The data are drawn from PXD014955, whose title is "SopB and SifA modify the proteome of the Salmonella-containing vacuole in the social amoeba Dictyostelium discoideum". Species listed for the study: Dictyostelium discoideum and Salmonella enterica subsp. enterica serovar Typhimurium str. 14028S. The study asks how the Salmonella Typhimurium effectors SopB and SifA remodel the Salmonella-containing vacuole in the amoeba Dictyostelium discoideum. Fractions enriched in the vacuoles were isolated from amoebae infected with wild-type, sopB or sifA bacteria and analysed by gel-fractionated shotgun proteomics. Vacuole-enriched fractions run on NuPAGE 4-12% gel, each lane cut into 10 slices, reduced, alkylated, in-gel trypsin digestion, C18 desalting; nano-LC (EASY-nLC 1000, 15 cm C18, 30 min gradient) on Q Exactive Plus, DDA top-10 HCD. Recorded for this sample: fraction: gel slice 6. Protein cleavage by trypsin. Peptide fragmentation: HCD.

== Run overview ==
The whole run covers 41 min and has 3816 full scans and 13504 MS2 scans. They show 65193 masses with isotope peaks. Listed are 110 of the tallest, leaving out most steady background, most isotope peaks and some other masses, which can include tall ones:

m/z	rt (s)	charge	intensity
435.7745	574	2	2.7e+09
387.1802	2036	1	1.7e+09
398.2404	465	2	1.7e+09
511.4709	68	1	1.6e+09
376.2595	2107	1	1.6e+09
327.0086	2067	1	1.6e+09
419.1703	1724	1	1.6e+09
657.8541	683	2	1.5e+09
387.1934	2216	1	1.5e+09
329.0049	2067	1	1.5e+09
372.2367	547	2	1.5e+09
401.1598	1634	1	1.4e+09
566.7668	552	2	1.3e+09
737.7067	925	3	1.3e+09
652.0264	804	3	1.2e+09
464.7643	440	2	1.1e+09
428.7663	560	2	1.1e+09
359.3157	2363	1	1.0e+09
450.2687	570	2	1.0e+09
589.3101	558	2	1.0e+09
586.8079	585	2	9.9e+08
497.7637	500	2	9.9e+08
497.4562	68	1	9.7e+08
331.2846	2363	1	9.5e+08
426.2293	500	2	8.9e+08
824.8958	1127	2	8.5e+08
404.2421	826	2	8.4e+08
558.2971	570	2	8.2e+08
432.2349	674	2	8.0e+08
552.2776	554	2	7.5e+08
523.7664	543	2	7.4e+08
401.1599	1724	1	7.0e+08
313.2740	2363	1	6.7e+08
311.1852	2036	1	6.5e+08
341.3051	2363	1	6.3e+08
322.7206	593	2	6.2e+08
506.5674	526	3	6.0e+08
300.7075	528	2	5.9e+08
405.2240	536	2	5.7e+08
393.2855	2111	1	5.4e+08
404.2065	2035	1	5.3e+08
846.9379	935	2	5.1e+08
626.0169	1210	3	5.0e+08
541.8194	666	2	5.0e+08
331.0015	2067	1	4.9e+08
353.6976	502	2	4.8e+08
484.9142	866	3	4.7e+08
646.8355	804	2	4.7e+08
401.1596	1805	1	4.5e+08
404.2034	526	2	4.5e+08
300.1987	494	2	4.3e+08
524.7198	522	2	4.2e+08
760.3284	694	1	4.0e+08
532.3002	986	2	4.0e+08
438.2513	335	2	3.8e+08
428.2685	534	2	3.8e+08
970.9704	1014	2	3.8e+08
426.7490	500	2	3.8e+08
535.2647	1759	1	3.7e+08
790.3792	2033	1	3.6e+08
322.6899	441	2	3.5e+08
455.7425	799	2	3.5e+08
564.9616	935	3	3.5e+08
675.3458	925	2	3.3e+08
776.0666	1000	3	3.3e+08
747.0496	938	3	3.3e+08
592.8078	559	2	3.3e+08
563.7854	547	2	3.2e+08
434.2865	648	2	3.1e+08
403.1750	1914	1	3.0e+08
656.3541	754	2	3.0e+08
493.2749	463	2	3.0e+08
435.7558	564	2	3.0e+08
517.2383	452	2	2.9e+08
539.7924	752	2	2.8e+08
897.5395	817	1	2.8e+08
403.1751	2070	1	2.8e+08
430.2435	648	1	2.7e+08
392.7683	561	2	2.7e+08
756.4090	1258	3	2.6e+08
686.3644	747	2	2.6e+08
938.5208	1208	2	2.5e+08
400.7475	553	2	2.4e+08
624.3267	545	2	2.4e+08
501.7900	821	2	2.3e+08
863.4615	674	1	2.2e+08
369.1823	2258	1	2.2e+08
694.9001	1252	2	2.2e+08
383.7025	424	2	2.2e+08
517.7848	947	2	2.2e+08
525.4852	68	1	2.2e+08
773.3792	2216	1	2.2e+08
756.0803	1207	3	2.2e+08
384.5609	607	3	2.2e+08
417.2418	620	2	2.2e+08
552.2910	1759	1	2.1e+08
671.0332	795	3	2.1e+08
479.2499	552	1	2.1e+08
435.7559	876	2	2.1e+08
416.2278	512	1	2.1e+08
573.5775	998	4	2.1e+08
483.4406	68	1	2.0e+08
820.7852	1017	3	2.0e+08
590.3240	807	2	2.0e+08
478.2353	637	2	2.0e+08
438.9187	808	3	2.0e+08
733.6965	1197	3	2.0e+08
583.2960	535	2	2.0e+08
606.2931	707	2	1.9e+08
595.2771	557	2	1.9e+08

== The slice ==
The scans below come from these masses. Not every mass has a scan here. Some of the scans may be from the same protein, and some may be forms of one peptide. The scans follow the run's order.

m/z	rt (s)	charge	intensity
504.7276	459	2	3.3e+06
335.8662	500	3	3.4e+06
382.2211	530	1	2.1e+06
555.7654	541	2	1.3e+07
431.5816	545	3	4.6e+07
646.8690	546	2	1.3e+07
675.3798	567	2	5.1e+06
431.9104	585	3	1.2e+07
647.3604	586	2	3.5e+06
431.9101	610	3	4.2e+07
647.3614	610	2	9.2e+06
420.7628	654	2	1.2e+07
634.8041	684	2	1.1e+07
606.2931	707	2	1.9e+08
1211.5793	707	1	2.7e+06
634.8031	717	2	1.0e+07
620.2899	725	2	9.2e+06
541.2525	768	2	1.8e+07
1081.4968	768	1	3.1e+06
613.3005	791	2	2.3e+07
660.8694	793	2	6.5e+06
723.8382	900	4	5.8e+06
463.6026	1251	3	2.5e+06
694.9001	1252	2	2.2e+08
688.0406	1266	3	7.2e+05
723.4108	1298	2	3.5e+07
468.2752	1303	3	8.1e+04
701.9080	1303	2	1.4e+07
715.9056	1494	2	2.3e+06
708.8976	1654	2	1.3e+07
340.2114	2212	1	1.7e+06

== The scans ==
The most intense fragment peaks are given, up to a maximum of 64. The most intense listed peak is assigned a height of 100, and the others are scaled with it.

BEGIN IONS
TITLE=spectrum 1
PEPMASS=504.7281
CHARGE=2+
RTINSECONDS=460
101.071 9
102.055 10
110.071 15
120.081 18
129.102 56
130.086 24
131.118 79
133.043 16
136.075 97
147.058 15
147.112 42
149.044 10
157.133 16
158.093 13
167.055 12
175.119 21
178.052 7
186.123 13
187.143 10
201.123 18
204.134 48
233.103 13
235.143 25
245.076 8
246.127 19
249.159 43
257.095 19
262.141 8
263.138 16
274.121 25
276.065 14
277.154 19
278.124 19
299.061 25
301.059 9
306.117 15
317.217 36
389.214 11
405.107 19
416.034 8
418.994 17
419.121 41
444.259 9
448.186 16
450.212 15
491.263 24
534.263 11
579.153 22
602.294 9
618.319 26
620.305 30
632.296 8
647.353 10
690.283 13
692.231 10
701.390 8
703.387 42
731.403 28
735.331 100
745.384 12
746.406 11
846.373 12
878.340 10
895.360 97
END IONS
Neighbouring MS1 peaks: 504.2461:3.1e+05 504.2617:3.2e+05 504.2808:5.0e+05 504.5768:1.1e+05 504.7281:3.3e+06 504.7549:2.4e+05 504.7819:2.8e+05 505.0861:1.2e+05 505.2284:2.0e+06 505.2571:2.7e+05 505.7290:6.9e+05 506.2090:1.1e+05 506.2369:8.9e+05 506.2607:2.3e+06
Annotation: y1-H2O (129.102), y1-NH3 (130.086), imm(C(cam)) (133.043), y1 (147.112), y2-H2O (186.123), y2 (204.134), a2 (246.127), b2 (274.121), y3 (317.217), internal DDMG (419.121), y8++ (448.186), y6-H2O (602.294), y6 (620.305), b6 (692.231), y7 (735.331), y8-NH3 (878.340), y8 (895.360)
Peptide call: LC(cam)DDMGLGK
Est. probability: 0.99
Source protein: SNF2-related domain-containing protein (DDB_G0286219, Q54M42)

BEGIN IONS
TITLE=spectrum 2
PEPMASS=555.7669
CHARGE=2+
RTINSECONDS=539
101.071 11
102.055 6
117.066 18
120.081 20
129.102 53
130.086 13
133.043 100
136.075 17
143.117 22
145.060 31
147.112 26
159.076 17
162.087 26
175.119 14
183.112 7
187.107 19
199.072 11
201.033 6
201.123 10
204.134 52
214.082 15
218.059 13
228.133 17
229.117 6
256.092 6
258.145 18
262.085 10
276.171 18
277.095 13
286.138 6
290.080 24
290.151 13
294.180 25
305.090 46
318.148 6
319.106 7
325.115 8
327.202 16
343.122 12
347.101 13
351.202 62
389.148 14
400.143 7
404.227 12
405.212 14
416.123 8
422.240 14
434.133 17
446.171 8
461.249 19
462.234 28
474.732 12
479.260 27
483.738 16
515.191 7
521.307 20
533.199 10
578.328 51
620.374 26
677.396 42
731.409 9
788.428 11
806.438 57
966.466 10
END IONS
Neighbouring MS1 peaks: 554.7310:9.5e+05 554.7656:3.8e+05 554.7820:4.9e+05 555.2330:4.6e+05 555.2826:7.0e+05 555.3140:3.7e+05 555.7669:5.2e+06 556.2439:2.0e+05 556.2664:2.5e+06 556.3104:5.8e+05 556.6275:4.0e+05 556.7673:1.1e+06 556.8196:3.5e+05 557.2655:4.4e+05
Annotation: nothing assigned
Peptide call: no reliable match

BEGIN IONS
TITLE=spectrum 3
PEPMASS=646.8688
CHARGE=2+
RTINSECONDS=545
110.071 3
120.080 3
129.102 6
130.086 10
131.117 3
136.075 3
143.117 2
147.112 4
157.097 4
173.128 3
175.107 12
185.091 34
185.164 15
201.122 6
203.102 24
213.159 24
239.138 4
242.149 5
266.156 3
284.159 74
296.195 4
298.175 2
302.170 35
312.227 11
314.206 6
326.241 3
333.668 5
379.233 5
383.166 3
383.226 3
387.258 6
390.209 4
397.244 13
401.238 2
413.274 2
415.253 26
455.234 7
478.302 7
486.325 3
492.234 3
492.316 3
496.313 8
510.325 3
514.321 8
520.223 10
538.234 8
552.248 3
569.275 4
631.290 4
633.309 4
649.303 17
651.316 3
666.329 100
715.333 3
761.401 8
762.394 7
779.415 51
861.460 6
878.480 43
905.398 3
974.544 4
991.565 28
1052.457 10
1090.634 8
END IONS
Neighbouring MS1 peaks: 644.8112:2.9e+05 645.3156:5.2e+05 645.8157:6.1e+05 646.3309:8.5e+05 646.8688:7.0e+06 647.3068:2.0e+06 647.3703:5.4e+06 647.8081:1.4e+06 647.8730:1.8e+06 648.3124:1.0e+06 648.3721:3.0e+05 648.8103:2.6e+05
Annotation: imm(H) (110.071), y1-H2O (129.102), y1-NH3 (130.086), y1 (147.112), internal TV-CO (173.128), a2 (175.107), b2-H2O (185.091), internal VL-CO (185.164), internal TV (201.122), b2 (203.102), internal VL (213.159), b3-H2O (284.159), internal TVL-H2O (296.195), b3 (302.170), internal VLV (312.227), internal TVL (314.206), internal LVL (326.241), y6++ (333.668), internal PNGN (383.166), a4 (387.258), y7++ (390.209), b4-H2O (397.244), internal TVLV (413.274), b4 (415.253), y4 (455.234), a5 (486.325), b5-H2O (496.313), b5 (514.321), internal PNGNH (520.223), y5-NH3 (552.248), y5 (569.275), y6-NH3 (649.303), y6 (666.329), y7 (779.415), y8-NH3 (861.460), y8 (878.480), y9-NH3 (974.544), y9 (991.565), y10 (1090.634)
Peptide call: TTVLVLPNGNHK
Est. probability: 0.99
Source protein: Proliferation-associated protein A (prlA, Q1ZXG4)

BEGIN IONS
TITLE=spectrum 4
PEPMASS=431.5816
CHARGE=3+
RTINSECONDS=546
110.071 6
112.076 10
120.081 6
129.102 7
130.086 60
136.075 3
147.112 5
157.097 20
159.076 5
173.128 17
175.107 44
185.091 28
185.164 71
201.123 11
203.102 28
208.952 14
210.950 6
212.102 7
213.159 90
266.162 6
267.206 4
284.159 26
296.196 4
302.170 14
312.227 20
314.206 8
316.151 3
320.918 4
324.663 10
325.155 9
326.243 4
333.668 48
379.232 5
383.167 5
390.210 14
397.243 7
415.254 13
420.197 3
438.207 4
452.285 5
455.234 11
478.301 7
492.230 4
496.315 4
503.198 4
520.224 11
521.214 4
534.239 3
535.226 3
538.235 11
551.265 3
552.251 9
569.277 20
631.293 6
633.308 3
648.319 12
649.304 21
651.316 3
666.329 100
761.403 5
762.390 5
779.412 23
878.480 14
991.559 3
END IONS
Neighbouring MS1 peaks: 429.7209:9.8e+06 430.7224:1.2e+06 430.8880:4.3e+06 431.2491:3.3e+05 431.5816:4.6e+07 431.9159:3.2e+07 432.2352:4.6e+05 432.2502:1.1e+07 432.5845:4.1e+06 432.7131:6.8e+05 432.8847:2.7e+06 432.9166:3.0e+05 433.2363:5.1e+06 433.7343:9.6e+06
Same neutral mass as scan 3, in a different charge state and at about the same time. Recurring here: that scan's y4, y5, y6, y6++, y7, y7++, y8 and y9.
Annotation: imm(H) (110.071), y1-H2O (129.102), y1-NH3 (130.086), y1 (147.112), internal TV-CO (173.128), a2 (175.107), b2-H2O (185.091), internal VL-CO (185.164), internal TV (201.123), b2 (203.102), internal PN (212.102), internal VL (213.159), y2-H2O (266.162), b3-H2O (284.159), internal TVL-H2O (296.196), b3 (302.170), internal VLV (312.227), internal TVL (314.206), y6-NH3++ (325.155), internal LVL (326.243), y6++ (333.668), internal PNGN (383.167), y7++ (390.210), b4-H2O (397.243), b4 (415.254), y4-NH3 (438.207), y4 (455.234), b5-H2O (496.315), internal PNGNH (520.224), y5-NH3 (552.251), y5 (569.277), y6-NH3 (649.304), y6 (666.329), y7-NH3 (762.390), y7 (779.412), y8 (878.480), y9 (991.559)
Peptide call: TTVLVLPNGNHK
Est. probability: 0.99
Source protein: Proliferation-associated protein A (prlA, Q1ZXG4)

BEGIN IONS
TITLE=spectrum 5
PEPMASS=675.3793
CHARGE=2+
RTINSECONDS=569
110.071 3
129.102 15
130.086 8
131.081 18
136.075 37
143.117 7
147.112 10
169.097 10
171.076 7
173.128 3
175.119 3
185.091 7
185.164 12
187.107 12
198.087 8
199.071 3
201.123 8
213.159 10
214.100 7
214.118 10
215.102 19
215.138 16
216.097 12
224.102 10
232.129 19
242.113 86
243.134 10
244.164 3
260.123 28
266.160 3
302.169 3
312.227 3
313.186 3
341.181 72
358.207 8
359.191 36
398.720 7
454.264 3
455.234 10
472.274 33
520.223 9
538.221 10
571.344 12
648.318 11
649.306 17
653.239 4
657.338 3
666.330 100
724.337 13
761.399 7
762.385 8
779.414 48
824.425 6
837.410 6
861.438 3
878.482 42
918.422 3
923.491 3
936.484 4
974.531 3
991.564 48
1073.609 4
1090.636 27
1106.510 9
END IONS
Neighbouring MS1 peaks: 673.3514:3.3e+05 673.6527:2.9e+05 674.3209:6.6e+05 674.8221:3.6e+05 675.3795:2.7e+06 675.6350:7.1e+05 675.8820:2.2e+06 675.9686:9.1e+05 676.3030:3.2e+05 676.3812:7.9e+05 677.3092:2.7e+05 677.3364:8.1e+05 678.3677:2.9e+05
Relative to scan 3, the neutral mass is about 57.02 Da heavier. The peaks in common include scan 3's y1, y4, y6, y7, y8, y9 and y10. Shifted by that mass: scan 3's b2 to 260.123, b3 to 359.191, b4 to 472.274, b5 to 571.344.
Annotation: imm(H) (110.071), y1-H2O (129.102), y1-NH3 (130.086), a1 (131.081), y1 (147.112), internal TV-CO (173.128), internal VL-CO (185.164), internal TV (201.123), internal VL (213.159), a2 (232.129), b2-H2O (242.113), b2 (260.123), y2-H2O (266.160), internal VLV (312.227), b3-H2O (341.181), b3 (359.191), b4-H2O (454.264), y4 (455.234), b4 (472.274), internal PNGNH (520.223), b5 (571.344), y6-NH3 (649.306), y6 (666.330), y7-NH3 (762.385), y7 (779.414), y8 (878.482), y9-NH3 (974.531), y9 (991.564), y10-NH3 (1073.609), y10 (1090.636)
Peptide call: (cam)-TTVLVLPNGNHK
Est. probability: 0.70
Alternative assignments: another sequence or form - 0.30
Source protein: Proliferation-associated protein A (prlA, Q1ZXG4), if the peptide is right

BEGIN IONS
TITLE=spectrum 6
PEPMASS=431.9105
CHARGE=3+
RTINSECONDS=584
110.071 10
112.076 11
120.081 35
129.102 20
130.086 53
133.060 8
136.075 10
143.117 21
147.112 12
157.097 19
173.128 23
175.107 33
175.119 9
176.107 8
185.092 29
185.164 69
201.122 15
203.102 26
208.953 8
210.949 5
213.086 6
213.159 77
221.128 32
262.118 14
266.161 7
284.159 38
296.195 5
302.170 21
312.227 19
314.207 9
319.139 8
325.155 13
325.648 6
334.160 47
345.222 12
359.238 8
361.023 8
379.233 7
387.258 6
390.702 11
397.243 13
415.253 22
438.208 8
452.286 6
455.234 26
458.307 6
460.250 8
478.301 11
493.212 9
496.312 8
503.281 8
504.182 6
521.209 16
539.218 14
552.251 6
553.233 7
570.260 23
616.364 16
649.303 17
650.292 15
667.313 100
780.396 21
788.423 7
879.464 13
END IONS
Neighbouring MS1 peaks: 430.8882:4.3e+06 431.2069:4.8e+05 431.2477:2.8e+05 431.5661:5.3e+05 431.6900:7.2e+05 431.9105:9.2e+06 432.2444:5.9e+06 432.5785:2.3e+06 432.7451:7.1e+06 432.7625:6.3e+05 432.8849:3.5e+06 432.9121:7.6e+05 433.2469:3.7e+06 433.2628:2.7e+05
Compared with scan 3, the neutral mass is about 0.99 Da heavier. Shared peaks include that scan's b2, b3, b4, y1 and y4. Shifted by that mass, divided by the ion's charge: that scan's y5 to 570.260, y6 to 667.313, y6++ to 334.160, y7 to 780.396, y7++ to 390.702.
Annotation: imm(H) (110.071), y1-H2O (129.102), y1-NH3 (130.086), y1 (147.112), internal TV-CO (173.128), a2 (175.107), b2-H2O (185.092), internal VL-CO (185.164), internal TV (201.122), b2 (203.102), internal PN(deam) (213.086), internal VL (213.159), y2-H2O (266.161), b3-H2O (284.159), internal TVL-H2O (296.195), b3 (302.170), internal VLV (312.227), internal TVL (314.207), y6-NH3++ (325.648), y6++ (334.160), a4 (387.258), y7++ (390.702), b4-H2O (397.243), b4 (415.253), y4-NH3 (438.208), y4 (455.234), b5-H2O (496.312), internal PN(deam)GNH (521.209), y5-NH3 (553.233), y5 (570.260), y6-NH3 (650.292), y6 (667.313), y7 (780.396), y8 (879.464)
Peptide call: TTVLVLPN(deam)GNHK
Est. probability: 0.98
Source protein: Proliferation-associated protein A (prlA, Q1ZXG4)

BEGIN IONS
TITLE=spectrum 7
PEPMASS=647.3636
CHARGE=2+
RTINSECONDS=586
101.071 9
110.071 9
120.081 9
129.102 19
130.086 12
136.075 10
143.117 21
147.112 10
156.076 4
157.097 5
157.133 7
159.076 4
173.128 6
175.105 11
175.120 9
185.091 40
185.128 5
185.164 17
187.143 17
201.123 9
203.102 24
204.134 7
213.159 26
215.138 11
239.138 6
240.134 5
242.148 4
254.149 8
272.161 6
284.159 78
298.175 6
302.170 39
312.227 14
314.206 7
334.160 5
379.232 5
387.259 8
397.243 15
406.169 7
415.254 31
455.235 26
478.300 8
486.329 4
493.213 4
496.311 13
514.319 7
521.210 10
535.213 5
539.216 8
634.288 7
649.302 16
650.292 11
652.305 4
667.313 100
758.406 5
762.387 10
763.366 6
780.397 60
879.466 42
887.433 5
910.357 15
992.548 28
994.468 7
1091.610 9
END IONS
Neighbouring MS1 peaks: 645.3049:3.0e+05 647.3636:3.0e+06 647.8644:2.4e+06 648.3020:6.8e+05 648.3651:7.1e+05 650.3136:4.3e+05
The same neutral mass as scan 6, at another charge and at about the same time. Recurring here: that scan's b3, b4, y1, y4, y6, y6++, y7 and y8.
Annotation: imm(H) (110.071), y1-H2O (129.102), y1-NH3 (130.086), y1 (147.112), internal TV-CO (173.128), a2 (175.105), b2-H2O (185.091), internal VL-CO (185.164), internal TV (201.123), b2 (203.102), internal VL (213.159), b3-H2O (284.159), b3 (302.170), internal VLV (312.227), internal TVL (314.206), y6++ (334.160), a4 (387.259), b4-H2O (397.243), b4 (415.254), y4 (455.235), a5 (486.329), b5-H2O (496.311), b5 (514.319), internal PN(deam)GNH (521.210), y6-NH3 (650.292), y6 (667.313), y7-NH3 (763.366), y7 (780.397), y8 (879.466), y9 (992.548), y10 (1091.610)
Peptide call: TTVLVLPN(deam)GNHK
Est. probability: 0.95
Source protein: Proliferation-associated protein A (prlA, Q1ZXG4)

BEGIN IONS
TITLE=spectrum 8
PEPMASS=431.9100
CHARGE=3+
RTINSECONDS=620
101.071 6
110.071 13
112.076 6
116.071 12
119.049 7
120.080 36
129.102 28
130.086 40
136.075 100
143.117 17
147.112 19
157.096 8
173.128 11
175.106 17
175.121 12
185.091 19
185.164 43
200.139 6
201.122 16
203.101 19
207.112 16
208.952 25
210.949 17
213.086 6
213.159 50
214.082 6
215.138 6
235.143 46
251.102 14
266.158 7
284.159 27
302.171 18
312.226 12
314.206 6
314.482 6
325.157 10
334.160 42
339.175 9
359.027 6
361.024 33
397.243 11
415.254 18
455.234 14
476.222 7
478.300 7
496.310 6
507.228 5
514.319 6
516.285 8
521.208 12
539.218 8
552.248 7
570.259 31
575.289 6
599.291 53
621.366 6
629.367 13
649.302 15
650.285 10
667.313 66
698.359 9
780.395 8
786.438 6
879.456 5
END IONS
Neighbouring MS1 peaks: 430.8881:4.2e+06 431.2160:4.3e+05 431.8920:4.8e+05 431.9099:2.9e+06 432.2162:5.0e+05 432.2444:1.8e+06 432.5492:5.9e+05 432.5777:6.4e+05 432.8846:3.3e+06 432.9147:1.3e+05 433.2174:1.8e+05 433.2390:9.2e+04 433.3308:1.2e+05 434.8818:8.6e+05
Same precursor as scan 6. Shared peaks include that scan's b4, y1, y4, y5, y6, y6++, y7 and y8.
Annotation: imm(H) (110.071), y1-H2O (129.102), y1-NH3 (130.086), y1 (147.112), a2 (175.106), b2-H2O (185.091), b2 (203.101), y2-H2O (266.158), b3-H2O (284.159), b3 (302.171), internal VLV (312.226), internal TVL (314.206), y6++ (334.160), b4-H2O (397.243), b4 (415.254), y4 (455.234), b5-H2O (496.310), b5 (514.319), internal PN(deam)GNH (521.208), y5 (570.259), y6-NH3 (650.285), y6 (667.313), y7 (780.395), y8 (879.456)
Peptide call: TTVLVLPN(deam)GNHK
Est. probability: 0.98
Source protein: Proliferation-associated protein A (prlA, Q1ZXG4)

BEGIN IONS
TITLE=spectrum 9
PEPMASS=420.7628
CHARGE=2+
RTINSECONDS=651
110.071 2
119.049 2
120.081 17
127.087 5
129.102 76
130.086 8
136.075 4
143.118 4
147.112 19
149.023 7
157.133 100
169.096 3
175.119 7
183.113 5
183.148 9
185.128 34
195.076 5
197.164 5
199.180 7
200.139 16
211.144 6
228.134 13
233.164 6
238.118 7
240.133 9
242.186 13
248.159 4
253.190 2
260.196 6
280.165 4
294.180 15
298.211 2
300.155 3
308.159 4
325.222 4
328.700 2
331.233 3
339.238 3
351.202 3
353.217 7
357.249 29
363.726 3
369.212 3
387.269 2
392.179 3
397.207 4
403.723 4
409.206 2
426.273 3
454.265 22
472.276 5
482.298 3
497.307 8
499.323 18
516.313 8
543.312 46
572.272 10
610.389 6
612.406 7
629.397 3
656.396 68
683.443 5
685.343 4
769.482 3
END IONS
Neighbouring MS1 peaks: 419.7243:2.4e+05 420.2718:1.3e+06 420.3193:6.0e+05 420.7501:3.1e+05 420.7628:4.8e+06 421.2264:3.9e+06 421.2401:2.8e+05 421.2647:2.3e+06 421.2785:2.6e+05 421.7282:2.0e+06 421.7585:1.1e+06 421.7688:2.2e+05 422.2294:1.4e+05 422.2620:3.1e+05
Annotation: y1-H2O (129.102), y1-NH3 (130.086), y1 (147.112), a2 (157.133), internal PL-CO (183.148), b2 (185.128), internal PL (211.144), y2-H2O (242.186), y2 (260.196), b3 (298.211), internal IAS(fo) (300.155), y6++ (328.700), y3-H2O (339.238), y3 (357.249), internal IAS(fo)P (397.207), y4-H2O (454.265), y4 (472.276), y5 (543.312), y6 (656.396), y7 (769.482)
Peptide call: ALIAS(fo)PLK
Est. probability: 0.90
Source protein: Proliferation-associated protein A (prlA, Q1ZXG4)

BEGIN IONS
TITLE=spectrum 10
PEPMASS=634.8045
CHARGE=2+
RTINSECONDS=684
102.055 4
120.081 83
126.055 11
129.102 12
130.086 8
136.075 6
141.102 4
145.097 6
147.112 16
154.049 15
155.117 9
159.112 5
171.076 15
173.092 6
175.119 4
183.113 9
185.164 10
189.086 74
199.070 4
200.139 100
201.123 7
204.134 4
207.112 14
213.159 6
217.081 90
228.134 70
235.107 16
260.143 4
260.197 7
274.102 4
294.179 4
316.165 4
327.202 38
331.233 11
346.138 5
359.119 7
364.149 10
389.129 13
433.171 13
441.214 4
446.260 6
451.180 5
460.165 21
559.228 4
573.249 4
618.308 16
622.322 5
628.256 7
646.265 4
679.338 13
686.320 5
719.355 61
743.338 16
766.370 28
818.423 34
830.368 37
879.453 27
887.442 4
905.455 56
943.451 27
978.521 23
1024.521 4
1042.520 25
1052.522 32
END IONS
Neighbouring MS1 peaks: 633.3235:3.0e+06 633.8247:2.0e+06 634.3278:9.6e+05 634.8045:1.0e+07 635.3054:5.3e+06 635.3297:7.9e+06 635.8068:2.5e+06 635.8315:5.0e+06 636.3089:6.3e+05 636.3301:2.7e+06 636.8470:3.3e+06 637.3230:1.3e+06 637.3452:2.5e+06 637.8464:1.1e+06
Annotation: imm(E) (102.055), imm(F) (120.081), y1-H2O (129.102), y1-NH3 (130.086), y1 (147.112), internal VT-H2O (183.113), a2 (189.086), b2-H2O (199.070), internal VT (201.123), internal FS-CO (207.112), b2 (217.081), internal FS (235.107), y2 (260.197), internal TD(cam) (274.102), y3 (331.233), b3-H2O (346.138), internal D(cam)DA (359.119), b3 (364.149), internal TD(cam)D (389.129), b4-H2O (433.171), y4 (446.260), b4 (451.180), internal TD(cam)DA (460.165), y5 (618.308), y6 (719.355), y7 (818.423), y8-H2O (887.442), y8 (905.455), y9 (1052.522)
Peptide call: SEFSVTD(cam)DAIK
Est. probability: 0.70
Alternative assignments: another sequence or form - 0.30
Source protein: Proliferation-associated protein A (prlA, Q1ZXG4), if the peptide is right

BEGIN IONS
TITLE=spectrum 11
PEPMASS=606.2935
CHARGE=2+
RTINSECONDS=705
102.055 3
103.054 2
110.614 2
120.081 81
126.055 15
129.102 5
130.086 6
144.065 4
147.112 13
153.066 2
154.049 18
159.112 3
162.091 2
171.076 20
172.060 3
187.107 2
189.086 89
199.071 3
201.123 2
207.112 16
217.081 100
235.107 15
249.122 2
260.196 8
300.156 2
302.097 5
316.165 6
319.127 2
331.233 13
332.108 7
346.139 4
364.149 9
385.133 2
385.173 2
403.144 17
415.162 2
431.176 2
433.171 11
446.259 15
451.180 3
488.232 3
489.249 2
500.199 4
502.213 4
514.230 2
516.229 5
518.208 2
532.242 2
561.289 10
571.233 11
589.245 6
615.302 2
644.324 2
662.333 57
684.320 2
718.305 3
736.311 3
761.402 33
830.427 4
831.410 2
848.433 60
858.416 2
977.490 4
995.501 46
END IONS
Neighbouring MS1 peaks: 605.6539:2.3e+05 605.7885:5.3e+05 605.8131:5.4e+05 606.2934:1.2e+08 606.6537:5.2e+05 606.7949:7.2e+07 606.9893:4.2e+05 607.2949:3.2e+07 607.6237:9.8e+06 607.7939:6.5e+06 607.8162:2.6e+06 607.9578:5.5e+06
Annotation: imm(E) (102.055), imm(F) (120.081), y1-H2O (129.102), y1-NH3 (130.086), y1 (147.112), internal SV-CO (159.112), internal SV (187.107), a2 (189.086), b2-H2O (199.071), internal VT (201.123), internal FS-CO (207.112), b2 (217.081), internal FS (235.107), y2 (260.196), internal DAI (300.156), internal DDA (302.097), y3 (331.233), internal TDD (332.108), b3-H2O (346.139), b3 (364.149), internal TDDA (403.144), internal VTDD (431.176), b4-H2O (433.171), y4 (446.259), b4 (451.180), y9-H2O++ (489.249), b5-H2O (532.242), y5 (561.289), y6-H2O (644.324), y6 (662.333), y7 (761.402), y8-H2O (830.427), y8-NH3 (831.410), y8 (848.433), y9-H2O (977.490), y9 (995.501)
Peptide call: SEFSVTDDAIK
Est. probability: 0.99
Source protein: Proliferation-associated protein A (prlA, Q1ZXG4)

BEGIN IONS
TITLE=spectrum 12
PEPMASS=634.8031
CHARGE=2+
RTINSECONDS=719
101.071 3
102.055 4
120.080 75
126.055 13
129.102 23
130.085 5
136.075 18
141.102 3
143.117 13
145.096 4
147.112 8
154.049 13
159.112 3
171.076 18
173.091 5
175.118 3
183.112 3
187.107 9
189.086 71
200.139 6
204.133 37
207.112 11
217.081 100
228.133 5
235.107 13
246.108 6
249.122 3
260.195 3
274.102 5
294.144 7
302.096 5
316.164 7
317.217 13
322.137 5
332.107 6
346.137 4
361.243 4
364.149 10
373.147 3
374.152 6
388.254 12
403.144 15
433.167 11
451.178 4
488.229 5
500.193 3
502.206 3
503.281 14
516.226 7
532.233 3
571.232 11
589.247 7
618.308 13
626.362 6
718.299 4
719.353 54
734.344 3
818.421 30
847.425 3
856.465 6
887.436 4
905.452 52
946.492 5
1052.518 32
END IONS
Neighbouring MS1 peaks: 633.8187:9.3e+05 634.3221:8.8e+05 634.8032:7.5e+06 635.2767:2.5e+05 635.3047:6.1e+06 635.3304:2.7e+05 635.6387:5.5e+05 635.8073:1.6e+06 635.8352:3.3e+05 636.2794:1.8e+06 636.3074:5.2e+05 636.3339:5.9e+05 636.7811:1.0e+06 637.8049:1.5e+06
Annotation: imm(E) (102.055), imm(F) (120.080), y1-NH3 (187.107), a2 (189.086), y1 (204.133), internal FS-CO (207.112), b2 (217.081), internal FS (235.107), internal DDA (302.096), y2 (317.217), internal TDD (332.107), b3-H2O (346.137), b3 (364.149), y3 (388.254), internal TDDA (403.144), b4-H2O (433.167), b4 (451.178), y4 (503.281), b5-H2O (532.233), y5 (618.308), y6 (719.353), y7 (818.421), y8-H2O (887.436), y8 (905.452), y9 (1052.518)
Peptide call: SEFSVTDDAIK(cam)
Est. probability: 0.15
Alternative assignments: SEFSVTDD(cam)AIK - 0.10; another sequence or form - 0.75
These differ only in where the modification sits.
Source protein: Proliferation-associated protein A (prlA, Q1ZXG4), if the peptide is right

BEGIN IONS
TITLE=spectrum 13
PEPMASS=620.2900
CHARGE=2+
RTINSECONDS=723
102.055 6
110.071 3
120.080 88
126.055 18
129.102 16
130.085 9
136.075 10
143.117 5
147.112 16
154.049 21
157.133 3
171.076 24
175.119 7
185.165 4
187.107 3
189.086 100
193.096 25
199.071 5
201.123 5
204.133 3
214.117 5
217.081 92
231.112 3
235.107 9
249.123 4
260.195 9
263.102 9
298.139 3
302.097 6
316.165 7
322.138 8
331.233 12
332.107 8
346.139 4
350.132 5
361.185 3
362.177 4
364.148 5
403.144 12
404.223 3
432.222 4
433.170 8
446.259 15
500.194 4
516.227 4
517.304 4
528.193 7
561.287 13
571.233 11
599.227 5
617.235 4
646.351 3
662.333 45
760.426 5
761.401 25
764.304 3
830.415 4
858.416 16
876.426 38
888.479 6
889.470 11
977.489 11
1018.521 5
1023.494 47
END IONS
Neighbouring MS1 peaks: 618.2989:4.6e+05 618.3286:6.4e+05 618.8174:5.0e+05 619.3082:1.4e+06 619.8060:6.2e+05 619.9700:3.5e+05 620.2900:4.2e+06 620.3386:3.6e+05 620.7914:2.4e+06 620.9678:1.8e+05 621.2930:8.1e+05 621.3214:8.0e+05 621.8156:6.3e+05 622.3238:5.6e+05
Compared with scan 11, the neutral mass is about 27.99 Da heavier. The peaks in common include scan 11's b3, y1, y2, y3, y4, y5, y6 and y7. Moved by the same mass: scan 11's y8 to 876.426, y9 to 1023.494.
Annotation: imm(E) (102.055), imm(F) (120.080), y1-H2O (129.102), y1-NH3 (130.085), y1 (147.112), a2 (189.086), b2-H2O (199.071), internal VT (201.123), b2 (217.081), internal FS(fo)-CO (235.107), y2 (260.195), internal FS(fo) (263.102), internal DDA (302.097), y3 (331.233), internal TDD (332.107), b3-H2O (346.139), b3 (364.148), internal TDDA (403.144), y4 (446.259), y5 (561.287), y6 (662.333), y7 (761.401), y8-H2O (858.416), y8 (876.426), y9 (1023.494)
Peptide call: SEFS(fo)VTDDAIK
Est. probability: 0.90
Source protein: Proliferation-associated protein A (prlA, Q1ZXG4)

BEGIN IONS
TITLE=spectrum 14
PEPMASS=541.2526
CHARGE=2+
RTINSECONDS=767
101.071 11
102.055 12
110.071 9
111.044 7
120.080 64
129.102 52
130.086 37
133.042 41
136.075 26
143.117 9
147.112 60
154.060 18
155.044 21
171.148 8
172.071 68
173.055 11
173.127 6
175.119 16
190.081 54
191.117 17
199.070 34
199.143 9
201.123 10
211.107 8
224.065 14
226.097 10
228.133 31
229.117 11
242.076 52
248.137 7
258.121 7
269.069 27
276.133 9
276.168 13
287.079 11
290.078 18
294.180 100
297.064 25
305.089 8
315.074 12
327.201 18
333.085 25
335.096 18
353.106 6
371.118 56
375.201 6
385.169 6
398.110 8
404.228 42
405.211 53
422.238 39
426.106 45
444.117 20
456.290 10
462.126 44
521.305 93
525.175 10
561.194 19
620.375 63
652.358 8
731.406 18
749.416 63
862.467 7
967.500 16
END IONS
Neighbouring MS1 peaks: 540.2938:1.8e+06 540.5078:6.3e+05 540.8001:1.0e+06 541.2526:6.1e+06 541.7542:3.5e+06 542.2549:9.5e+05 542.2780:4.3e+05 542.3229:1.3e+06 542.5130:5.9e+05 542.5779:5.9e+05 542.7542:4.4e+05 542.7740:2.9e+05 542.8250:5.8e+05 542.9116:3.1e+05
Annotation: imm(Q) (101.071), imm(E) (102.055), imm(F) (120.080), y1-H2O (129.102), y1-NH3 (130.086), imm(C(cam)) (133.042), y1 (147.112), b2-H2O (155.044), internal VV-CO (171.148), b2 (173.055), internal VV (199.143), internal EV-CO (201.123), internal EV-H2O (211.107), internal VQ (228.133), internal EV (229.117), internal QF-CO (248.137), internal QF (276.133), y2-H2O (276.168), internal C(cam)E (290.078), y2 (294.180), a3 (305.089), b3-H2O (315.074), internal VVQ (327.201), b3 (333.085), internal VQF (375.201), y3-H2O (404.228), y3-NH3 (405.211), y3 (422.238), b4-H2O (444.117), b4 (462.126), y4 (521.305), b5 (561.194), y5 (620.375), y6-H2O (731.406), y6 (749.416)
Peptide call: (fo)-SGC(cam)EVVQFK
Est. probability: 0.90
Source protein: Proliferation-associated protein A (prlA, Q1ZXG4)

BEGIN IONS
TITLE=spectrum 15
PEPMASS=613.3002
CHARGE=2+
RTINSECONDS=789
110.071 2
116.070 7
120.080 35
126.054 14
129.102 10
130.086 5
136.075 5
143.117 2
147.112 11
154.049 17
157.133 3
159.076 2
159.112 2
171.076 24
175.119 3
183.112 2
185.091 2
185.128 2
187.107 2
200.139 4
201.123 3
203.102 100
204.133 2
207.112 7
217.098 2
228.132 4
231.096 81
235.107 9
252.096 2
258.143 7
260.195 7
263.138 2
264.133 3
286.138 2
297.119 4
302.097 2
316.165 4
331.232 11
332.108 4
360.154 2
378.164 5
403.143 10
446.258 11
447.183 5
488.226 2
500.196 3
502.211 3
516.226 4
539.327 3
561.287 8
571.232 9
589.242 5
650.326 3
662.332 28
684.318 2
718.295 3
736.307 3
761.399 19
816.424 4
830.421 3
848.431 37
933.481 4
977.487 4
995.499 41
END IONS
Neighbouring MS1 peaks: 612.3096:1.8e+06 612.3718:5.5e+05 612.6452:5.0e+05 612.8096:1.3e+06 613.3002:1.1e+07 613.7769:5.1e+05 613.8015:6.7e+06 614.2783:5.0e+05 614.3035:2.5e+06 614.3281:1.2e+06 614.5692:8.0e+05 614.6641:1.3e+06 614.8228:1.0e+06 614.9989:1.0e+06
Against scan 11, this peptide measures about 14.01 Da heavier. The peaks in common include scan 11's y2, y3, y4, y5, y6, y7, y8 and y9. Shifted by that mass: that scan's b2 to 231.096, b3 to 378.164.
Annotation: imm(F) (120.080), y1-H2O (129.102), y1-NH3 (130.086), y1 (147.112), internal AI-CO (157.133), internal SV-CO (159.112), internal VT-H2O (183.112), internal AI (185.128), internal SV (187.107), internal VT (201.123), a2 (203.102), internal FS-CO (207.112), internal FS-H2O (217.098), b2 (231.096), internal FS (235.107), y2 (260.195), internal DDA (302.097), y3 (331.232), internal TDD (332.108), b3-H2O (360.154), b3 (378.164), internal TDDA (403.143), y4 (446.258), b4-H2O (447.183), y5 (561.287), y6 (662.332), y7 (761.399), y8-H2O (830.421), y8 (848.431), y9-H2O (977.487), y9 (995.499)
Peptide call: SE(me)FSVTDDAIK
Est. probability: 0.90
Source protein: Proliferation-associated protein A (prlA, Q1ZXG4)

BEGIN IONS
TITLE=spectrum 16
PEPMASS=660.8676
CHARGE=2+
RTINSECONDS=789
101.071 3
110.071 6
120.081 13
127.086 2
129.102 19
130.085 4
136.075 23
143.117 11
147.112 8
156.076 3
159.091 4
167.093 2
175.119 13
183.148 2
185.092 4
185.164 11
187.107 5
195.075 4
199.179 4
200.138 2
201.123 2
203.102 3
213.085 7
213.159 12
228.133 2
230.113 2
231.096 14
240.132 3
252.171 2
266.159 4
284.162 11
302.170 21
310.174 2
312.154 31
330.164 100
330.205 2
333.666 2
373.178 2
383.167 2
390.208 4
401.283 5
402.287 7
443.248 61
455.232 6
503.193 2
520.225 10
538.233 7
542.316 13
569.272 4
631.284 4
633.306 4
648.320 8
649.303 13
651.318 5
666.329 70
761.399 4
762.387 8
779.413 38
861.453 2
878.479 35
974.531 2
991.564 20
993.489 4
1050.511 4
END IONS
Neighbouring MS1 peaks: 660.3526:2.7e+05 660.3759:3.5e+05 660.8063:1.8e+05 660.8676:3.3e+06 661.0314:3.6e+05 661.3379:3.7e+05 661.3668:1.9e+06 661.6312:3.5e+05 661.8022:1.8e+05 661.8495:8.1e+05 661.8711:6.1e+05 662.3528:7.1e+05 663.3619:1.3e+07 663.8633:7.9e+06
Relative to scan 3, the neutral mass is about 28.00 Da heavier. Shared peaks include scan 3's y4, y5, y6, y6++, y7, y7++, y8 and y9. Moved by the same mass: that scan's b2 to 231.096, b3 to 330.164, b4 to 443.248, b5 to 542.316.
Annotation: imm(H) (110.071), y1-H2O (129.102), y1-NH3 (130.085), y1 (147.112), internal VL-CO (185.164), internal TV (201.123), a2 (203.102), b2-H2O (213.085), internal VL (213.159), b2 (231.096), y2-H2O (266.159), a3 (302.170), b3-H2O (312.154), b3 (330.164), y6++ (333.666), internal PNGN (383.167), y7++ (390.208), b4 (443.248), y4 (455.232), internal PNGNH (520.225), b5 (542.316), y5 (569.272), y6-NH3 (649.303), y6 (666.329), y7-NH3 (762.387), y7 (779.413), y8-NH3 (861.453), y8 (878.479), y9-NH3 (974.531), y9 (991.564)
Peptide call: (fo)-TTVLVLPNGNHK
Est. probability: 0.90
Source protein: Proliferation-associated protein A (prlA, Q1ZXG4)

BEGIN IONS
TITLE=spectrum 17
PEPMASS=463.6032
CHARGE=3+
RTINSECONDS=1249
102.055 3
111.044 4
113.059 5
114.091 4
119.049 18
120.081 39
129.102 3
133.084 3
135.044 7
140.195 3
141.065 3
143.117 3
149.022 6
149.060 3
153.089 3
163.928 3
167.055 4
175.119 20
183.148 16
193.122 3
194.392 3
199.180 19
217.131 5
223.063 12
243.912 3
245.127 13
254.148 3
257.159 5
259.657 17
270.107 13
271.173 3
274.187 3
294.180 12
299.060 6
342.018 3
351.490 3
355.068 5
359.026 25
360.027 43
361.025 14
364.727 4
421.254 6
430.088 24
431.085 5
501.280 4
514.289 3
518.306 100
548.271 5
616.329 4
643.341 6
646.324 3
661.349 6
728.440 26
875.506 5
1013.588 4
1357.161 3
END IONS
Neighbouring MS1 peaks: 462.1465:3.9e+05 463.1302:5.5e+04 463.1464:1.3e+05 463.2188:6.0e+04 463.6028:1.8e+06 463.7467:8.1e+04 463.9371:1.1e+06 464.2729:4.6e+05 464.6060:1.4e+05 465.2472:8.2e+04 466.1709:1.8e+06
Annotation: imm(E) (102.055), imm(F) (120.081), y1 (175.119), a2 (199.180), internal FP-CO (217.131), internal FP (245.127), y2-NH3 (257.159), y4++ (259.657), y2 (274.187), y6++ (364.727), y3 (421.254), y4-NH3 (501.280), b5 (514.289), y4 (518.306), b6-H2O (643.341), b6 (661.349), y6 (728.440), y7 (875.506)
Peptide call: LIGTEFPLPFVR
Est. probability: 0.99
Source protein: Proliferation-associated protein A (prlA, Q1ZXG4)

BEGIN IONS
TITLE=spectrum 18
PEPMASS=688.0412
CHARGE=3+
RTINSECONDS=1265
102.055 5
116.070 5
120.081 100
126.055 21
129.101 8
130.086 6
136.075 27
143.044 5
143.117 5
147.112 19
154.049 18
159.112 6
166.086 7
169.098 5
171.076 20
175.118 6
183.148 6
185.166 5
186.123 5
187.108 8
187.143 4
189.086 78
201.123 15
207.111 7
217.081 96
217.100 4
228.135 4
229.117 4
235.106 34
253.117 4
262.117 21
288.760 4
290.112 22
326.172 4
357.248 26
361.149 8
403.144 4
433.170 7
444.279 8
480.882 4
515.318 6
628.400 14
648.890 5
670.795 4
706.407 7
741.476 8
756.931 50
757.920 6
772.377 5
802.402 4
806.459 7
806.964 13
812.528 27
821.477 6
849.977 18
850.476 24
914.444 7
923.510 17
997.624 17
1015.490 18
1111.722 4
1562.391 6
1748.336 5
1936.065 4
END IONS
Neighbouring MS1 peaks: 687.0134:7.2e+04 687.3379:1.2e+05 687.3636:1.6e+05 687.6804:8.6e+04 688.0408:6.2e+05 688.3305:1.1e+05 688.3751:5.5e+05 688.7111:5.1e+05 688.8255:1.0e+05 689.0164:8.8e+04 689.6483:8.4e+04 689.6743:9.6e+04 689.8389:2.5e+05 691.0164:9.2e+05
Annotation: imm(E) (102.055), imm(F) (120.081), y1-H2O (129.101), y1-NH3 (130.086), y1 (147.112), internal SV-CO (159.112), internal SV-H2O (169.098), internal SV (187.108), a2 (189.086), internal VT (201.123), internal FS-CO (207.111), b2 (217.081), internal FS (235.106), y3 (357.248), internal TDDA (403.144), b4-H2O (433.170), y4 (444.279), y5 (515.318), y6 (628.400), y12++ (648.890), y13++ (706.407), y7 (741.476), y14++ (756.931), y15++ (806.459), y8 (812.528), y16++ (849.977), y16++ isotope (850.476), y17++ (923.510), y9 (997.624)
Peptide call: SEFSVTDDAIK(cam)ALIASPLK
Est. probability: 0.80
Alternative assignments: SEFSVTDD(cam)AIKALIASPLK - 0.05
These differ only in where the modification sits.
Source protein: Proliferation-associated protein A (prlA, Q1ZXG4)

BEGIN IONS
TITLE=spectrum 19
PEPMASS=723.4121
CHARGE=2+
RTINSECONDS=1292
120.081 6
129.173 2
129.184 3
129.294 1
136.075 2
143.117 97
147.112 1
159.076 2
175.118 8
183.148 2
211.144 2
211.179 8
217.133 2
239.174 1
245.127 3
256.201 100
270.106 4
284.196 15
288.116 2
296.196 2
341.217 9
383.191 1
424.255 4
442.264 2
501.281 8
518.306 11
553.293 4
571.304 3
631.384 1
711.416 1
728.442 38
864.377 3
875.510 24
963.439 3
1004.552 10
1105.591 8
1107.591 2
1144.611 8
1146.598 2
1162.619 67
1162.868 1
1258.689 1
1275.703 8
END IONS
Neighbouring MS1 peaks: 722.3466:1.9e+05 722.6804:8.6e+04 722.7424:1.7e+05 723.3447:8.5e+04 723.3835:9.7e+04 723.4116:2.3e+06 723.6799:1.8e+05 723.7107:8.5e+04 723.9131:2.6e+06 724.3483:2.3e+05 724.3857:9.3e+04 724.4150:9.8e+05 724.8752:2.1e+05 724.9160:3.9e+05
Relative to scan 17, the neutral mass is about 57.02 Da heavier. The peaks in common include scan 17's y1, y4, y6 and y7. Shifted by that mass: scan 17's b5 to 571.304.
Annotation: imm(F) (120.081), a1 (143.117), internal GT (159.076), y1 (175.118), internal PL-CO (183.148), internal PL (211.144), internal FP-CO (217.133), internal FP (245.127), a2 (256.201), internal GTE-H2O (270.106), b2 (284.196), internal GTE (288.116), b3 (341.217), b4-H2O (424.255), b4 (442.264), y4-NH3 (501.281), y4 (518.306), b5-H2O (553.293), b5 (571.304), y5 (631.384), y6-NH3 (711.416), y6 (728.442), y7 (875.510), y8 (1004.552), y9 (1105.591), y10-H2O (1144.611), y10 (1162.619), y11 (1275.703)
Peptide call: (cam)-LIGTEFPLPFVR
Est. probability: 0.80
Alternative assignments: another sequence or form - 0.20
Source protein: Proliferation-associated protein A (prlA, Q1ZXG4), if the peptide is right

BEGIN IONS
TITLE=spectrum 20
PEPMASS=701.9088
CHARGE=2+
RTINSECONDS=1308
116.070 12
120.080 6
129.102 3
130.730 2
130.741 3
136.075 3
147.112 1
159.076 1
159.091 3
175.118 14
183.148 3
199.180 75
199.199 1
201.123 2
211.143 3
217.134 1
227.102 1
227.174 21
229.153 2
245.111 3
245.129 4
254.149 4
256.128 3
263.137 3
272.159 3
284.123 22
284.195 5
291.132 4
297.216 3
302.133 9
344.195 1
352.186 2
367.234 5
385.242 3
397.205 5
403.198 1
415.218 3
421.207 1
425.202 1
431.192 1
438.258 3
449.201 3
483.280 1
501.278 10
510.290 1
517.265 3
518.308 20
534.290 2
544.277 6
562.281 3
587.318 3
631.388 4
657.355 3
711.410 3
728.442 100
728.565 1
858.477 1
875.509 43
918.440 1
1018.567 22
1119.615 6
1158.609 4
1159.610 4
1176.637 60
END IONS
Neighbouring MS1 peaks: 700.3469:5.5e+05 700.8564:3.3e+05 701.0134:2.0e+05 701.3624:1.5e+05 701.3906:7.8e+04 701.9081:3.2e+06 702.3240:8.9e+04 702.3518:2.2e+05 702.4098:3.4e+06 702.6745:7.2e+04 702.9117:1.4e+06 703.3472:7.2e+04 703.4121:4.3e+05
Compared with scan 17, this peptide measures about 14.02 Da heavier. Shared peaks include that scan's y1, y4, y6 and y7.
Annotation: imm(F) (120.080), internal GT (159.076), y1 (175.118), internal PL-CO (183.148), a2 (199.180), internal PL (211.143), internal FP-CO (217.134), internal TE(me)-H2O (227.102), b2 (227.174), internal TE(me) (245.111), internal FP (245.129), internal IGT-H2O (254.149), internal E(me)F-CO (263.137), internal IGT (272.159), internal GTE(me)-H2O (284.123), b3 (284.195), internal E(me)F (291.132), internal GTE(me) (302.133), internal PFV (344.195), b4-H2O (367.234), b4 (385.242), internal IGTE(me) (415.218), y7++ (438.258), internal GTE(me)F (449.201), y4-NH3 (501.278), b5-H2O (510.290), y4 (518.308), y5 (631.388), b6-H2O (657.355), y6-NH3 (711.410), y6 (728.442), y7-NH3 (858.477), y7 (875.509), y8 (1018.567), y9 (1119.615), y10-NH3 (1159.610), y10 (1176.637)
Peptide call: LIGTE(me)FPLPFVR
Est. probability: 0.90
Source protein: Proliferation-associated protein A (prlA, Q1ZXG4)

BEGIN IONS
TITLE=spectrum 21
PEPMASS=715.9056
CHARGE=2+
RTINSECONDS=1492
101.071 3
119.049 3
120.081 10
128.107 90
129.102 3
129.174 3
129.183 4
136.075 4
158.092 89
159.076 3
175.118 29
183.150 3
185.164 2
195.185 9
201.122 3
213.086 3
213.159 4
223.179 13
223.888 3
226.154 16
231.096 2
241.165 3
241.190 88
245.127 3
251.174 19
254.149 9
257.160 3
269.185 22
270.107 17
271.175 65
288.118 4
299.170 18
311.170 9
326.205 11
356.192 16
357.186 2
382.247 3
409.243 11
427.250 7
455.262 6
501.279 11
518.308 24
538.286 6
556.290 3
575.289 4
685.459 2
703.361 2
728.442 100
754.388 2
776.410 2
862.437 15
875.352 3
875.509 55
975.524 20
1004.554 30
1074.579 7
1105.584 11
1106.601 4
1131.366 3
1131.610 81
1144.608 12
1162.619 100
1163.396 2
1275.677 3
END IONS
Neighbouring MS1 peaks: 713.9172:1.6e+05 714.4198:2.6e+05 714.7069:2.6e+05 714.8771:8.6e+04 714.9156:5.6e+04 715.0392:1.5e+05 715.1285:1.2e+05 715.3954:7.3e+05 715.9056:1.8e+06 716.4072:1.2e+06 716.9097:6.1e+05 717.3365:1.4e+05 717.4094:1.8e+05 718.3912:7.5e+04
Against scan 17, the neutral mass is about 42.01 Da heavier. The peaks in common include scan 17's y1, y4, y6 and y7. Moved by the same mass: that scan's b5 to 556.290, b6 to 703.361.
Annotation: imm(F) (120.081), a1 (128.107), y1-NH3 (158.092), internal GT (159.076), y1 (175.118), internal TE-H2O (213.086), internal TE (231.096), a2 (241.190), internal FP (245.127), b2-H2O (251.174), y2-NH3 (257.160), b2 (269.185), internal GTE-H2O (270.107), internal GTE (288.118), b3 (326.205), b4-H2O (409.243), b4 (427.250), internal FPLP (455.262), y4-NH3 (501.279), y4 (518.308), b5-H2O (538.286), b5 (556.290), b6 (703.361), y6 (728.442), y7 (875.509), y8 (1004.554), y9 (1105.584), y10-H2O (1144.608), y10 (1162.619)
Peptide call: (ac)-LIGTEFPLPFVR
Est. probability: 0.65
Alternative assignments: another sequence or form - 0.35
Source protein: Proliferation-associated protein A (prlA, Q1ZXG4), if the peptide is right

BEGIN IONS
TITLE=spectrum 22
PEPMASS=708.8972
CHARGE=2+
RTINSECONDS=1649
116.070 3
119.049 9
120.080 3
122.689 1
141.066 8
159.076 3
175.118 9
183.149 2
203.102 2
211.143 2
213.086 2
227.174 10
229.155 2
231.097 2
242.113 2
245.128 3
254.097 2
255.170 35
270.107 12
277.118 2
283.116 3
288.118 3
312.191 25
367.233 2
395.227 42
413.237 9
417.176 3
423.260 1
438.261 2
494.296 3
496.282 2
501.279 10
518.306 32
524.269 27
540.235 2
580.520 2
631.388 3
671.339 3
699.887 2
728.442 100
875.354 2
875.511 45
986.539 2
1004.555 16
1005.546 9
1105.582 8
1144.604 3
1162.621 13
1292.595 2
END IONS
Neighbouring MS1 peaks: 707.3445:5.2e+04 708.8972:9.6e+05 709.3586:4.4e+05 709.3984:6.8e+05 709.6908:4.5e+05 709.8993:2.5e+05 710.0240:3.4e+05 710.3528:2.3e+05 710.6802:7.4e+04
Relative to scan 17, the neutral mass is about 27.99 Da heavier. Shared peaks include scan 17's y1, y4, y6 and y7.
Annotation: imm(F) (120.080), internal GT-H2O (141.066), internal GT (159.076), y1 (175.118), internal PL-CO (183.149), internal TE-CO (203.102), internal PL (211.143), internal TE-H2O (213.086), a2 (227.174), internal TE (231.097), internal FP (245.128), b2 (255.170), internal GTE-H2O (270.107), internal EF (277.118), internal GTE (288.118), b3 (312.191), b4-H2O (395.227), b4 (413.237), y7++ (438.261), y4-NH3 (501.279), y4 (518.306), b5-H2O (524.269), y5 (631.388), b6-H2O (671.339), precursor-H2O++ (699.887), y6 (728.442), y7 (875.511), y8-H2O (986.539), y8 (1004.555), y10-H2O (1144.604), y10 (1162.621)
Peptide call: (fo)-LIGTEFPLPFVR
Est. probability: 0.85
Alternative assignments: another sequence or form - 0.15
Source protein: Proliferation-associated protein A (prlA, Q1ZXG4)

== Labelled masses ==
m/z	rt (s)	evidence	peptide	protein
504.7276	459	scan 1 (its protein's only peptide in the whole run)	LC(cam)DDMGLGK	SNF2-related domain-containing protein (Q54M42) (rests on one peptide)
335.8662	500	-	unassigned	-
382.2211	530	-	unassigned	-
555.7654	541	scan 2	unassigned	-
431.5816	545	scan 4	TTVLVLPNGNHK	prlA
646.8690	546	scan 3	TTVLVLPNGNHK	prlA
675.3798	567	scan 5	(cam)-TTVLVLPNGNHK (uncertain)	prlA, if the peptide is right
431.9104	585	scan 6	TTVLVLPN(deam)GNHK	prlA
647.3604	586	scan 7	TTVLVLPN(deam)GNHK	prlA
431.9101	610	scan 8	TTVLVLPN(deam)GNHK	prlA
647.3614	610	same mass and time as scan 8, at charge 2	TTVLVLPN(deam)GNHK	prlA
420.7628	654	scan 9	ALIAS(fo)PLK	prlA
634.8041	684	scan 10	SEFSVTD(cam)DAIK (uncertain)	prlA, if the peptide is right
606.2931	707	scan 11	SEFSVTDDAIK	prlA
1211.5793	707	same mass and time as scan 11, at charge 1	SEFSVTDDAIK	prlA
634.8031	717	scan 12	SEFSVTDDAIK(cam) (only a guess)	prlA, if the peptide is right
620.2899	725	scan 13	SEFS(fo)VTDDAIK	prlA
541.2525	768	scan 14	(fo)-SGC(cam)EVVQFK	prlA
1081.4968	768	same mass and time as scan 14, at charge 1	(fo)-SGC(cam)EVVQFK	prlA
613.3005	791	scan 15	SE(me)FSVTDDAIK	prlA
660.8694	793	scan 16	(fo)-TTVLVLPNGNHK	prlA
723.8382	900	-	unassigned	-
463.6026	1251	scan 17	LIGTEFPLPFVR	prlA
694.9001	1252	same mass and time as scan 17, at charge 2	LIGTEFPLPFVR	prlA
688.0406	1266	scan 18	SEFSVTDDAIK(cam)ALIASPLK (site uncertain)	prlA
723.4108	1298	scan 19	(cam)-LIGTEFPLPFVR (uncertain)	prlA, if the peptide is right
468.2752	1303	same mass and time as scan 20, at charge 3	LIGTE(me)FPLPFVR	prlA
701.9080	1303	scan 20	LIGTE(me)FPLPFVR	prlA
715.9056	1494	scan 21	(ac)-LIGTEFPLPFVR (uncertain)	prlA, if the peptide is right
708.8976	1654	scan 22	(fo)-LIGTEFPLPFVR	prlA
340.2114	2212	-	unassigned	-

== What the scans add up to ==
- Scans 3, 4, 6, 7, 8, 9, 11, 13, 14, 15, 16, 17, 18, 20 and 22: 6 peptides of Proliferation-associated protein A (prlA, Q1ZXG4). These scans cover residues 315-366 of its 385 residues. Scans 5, 10, 12, 19 and 21 may belong here too.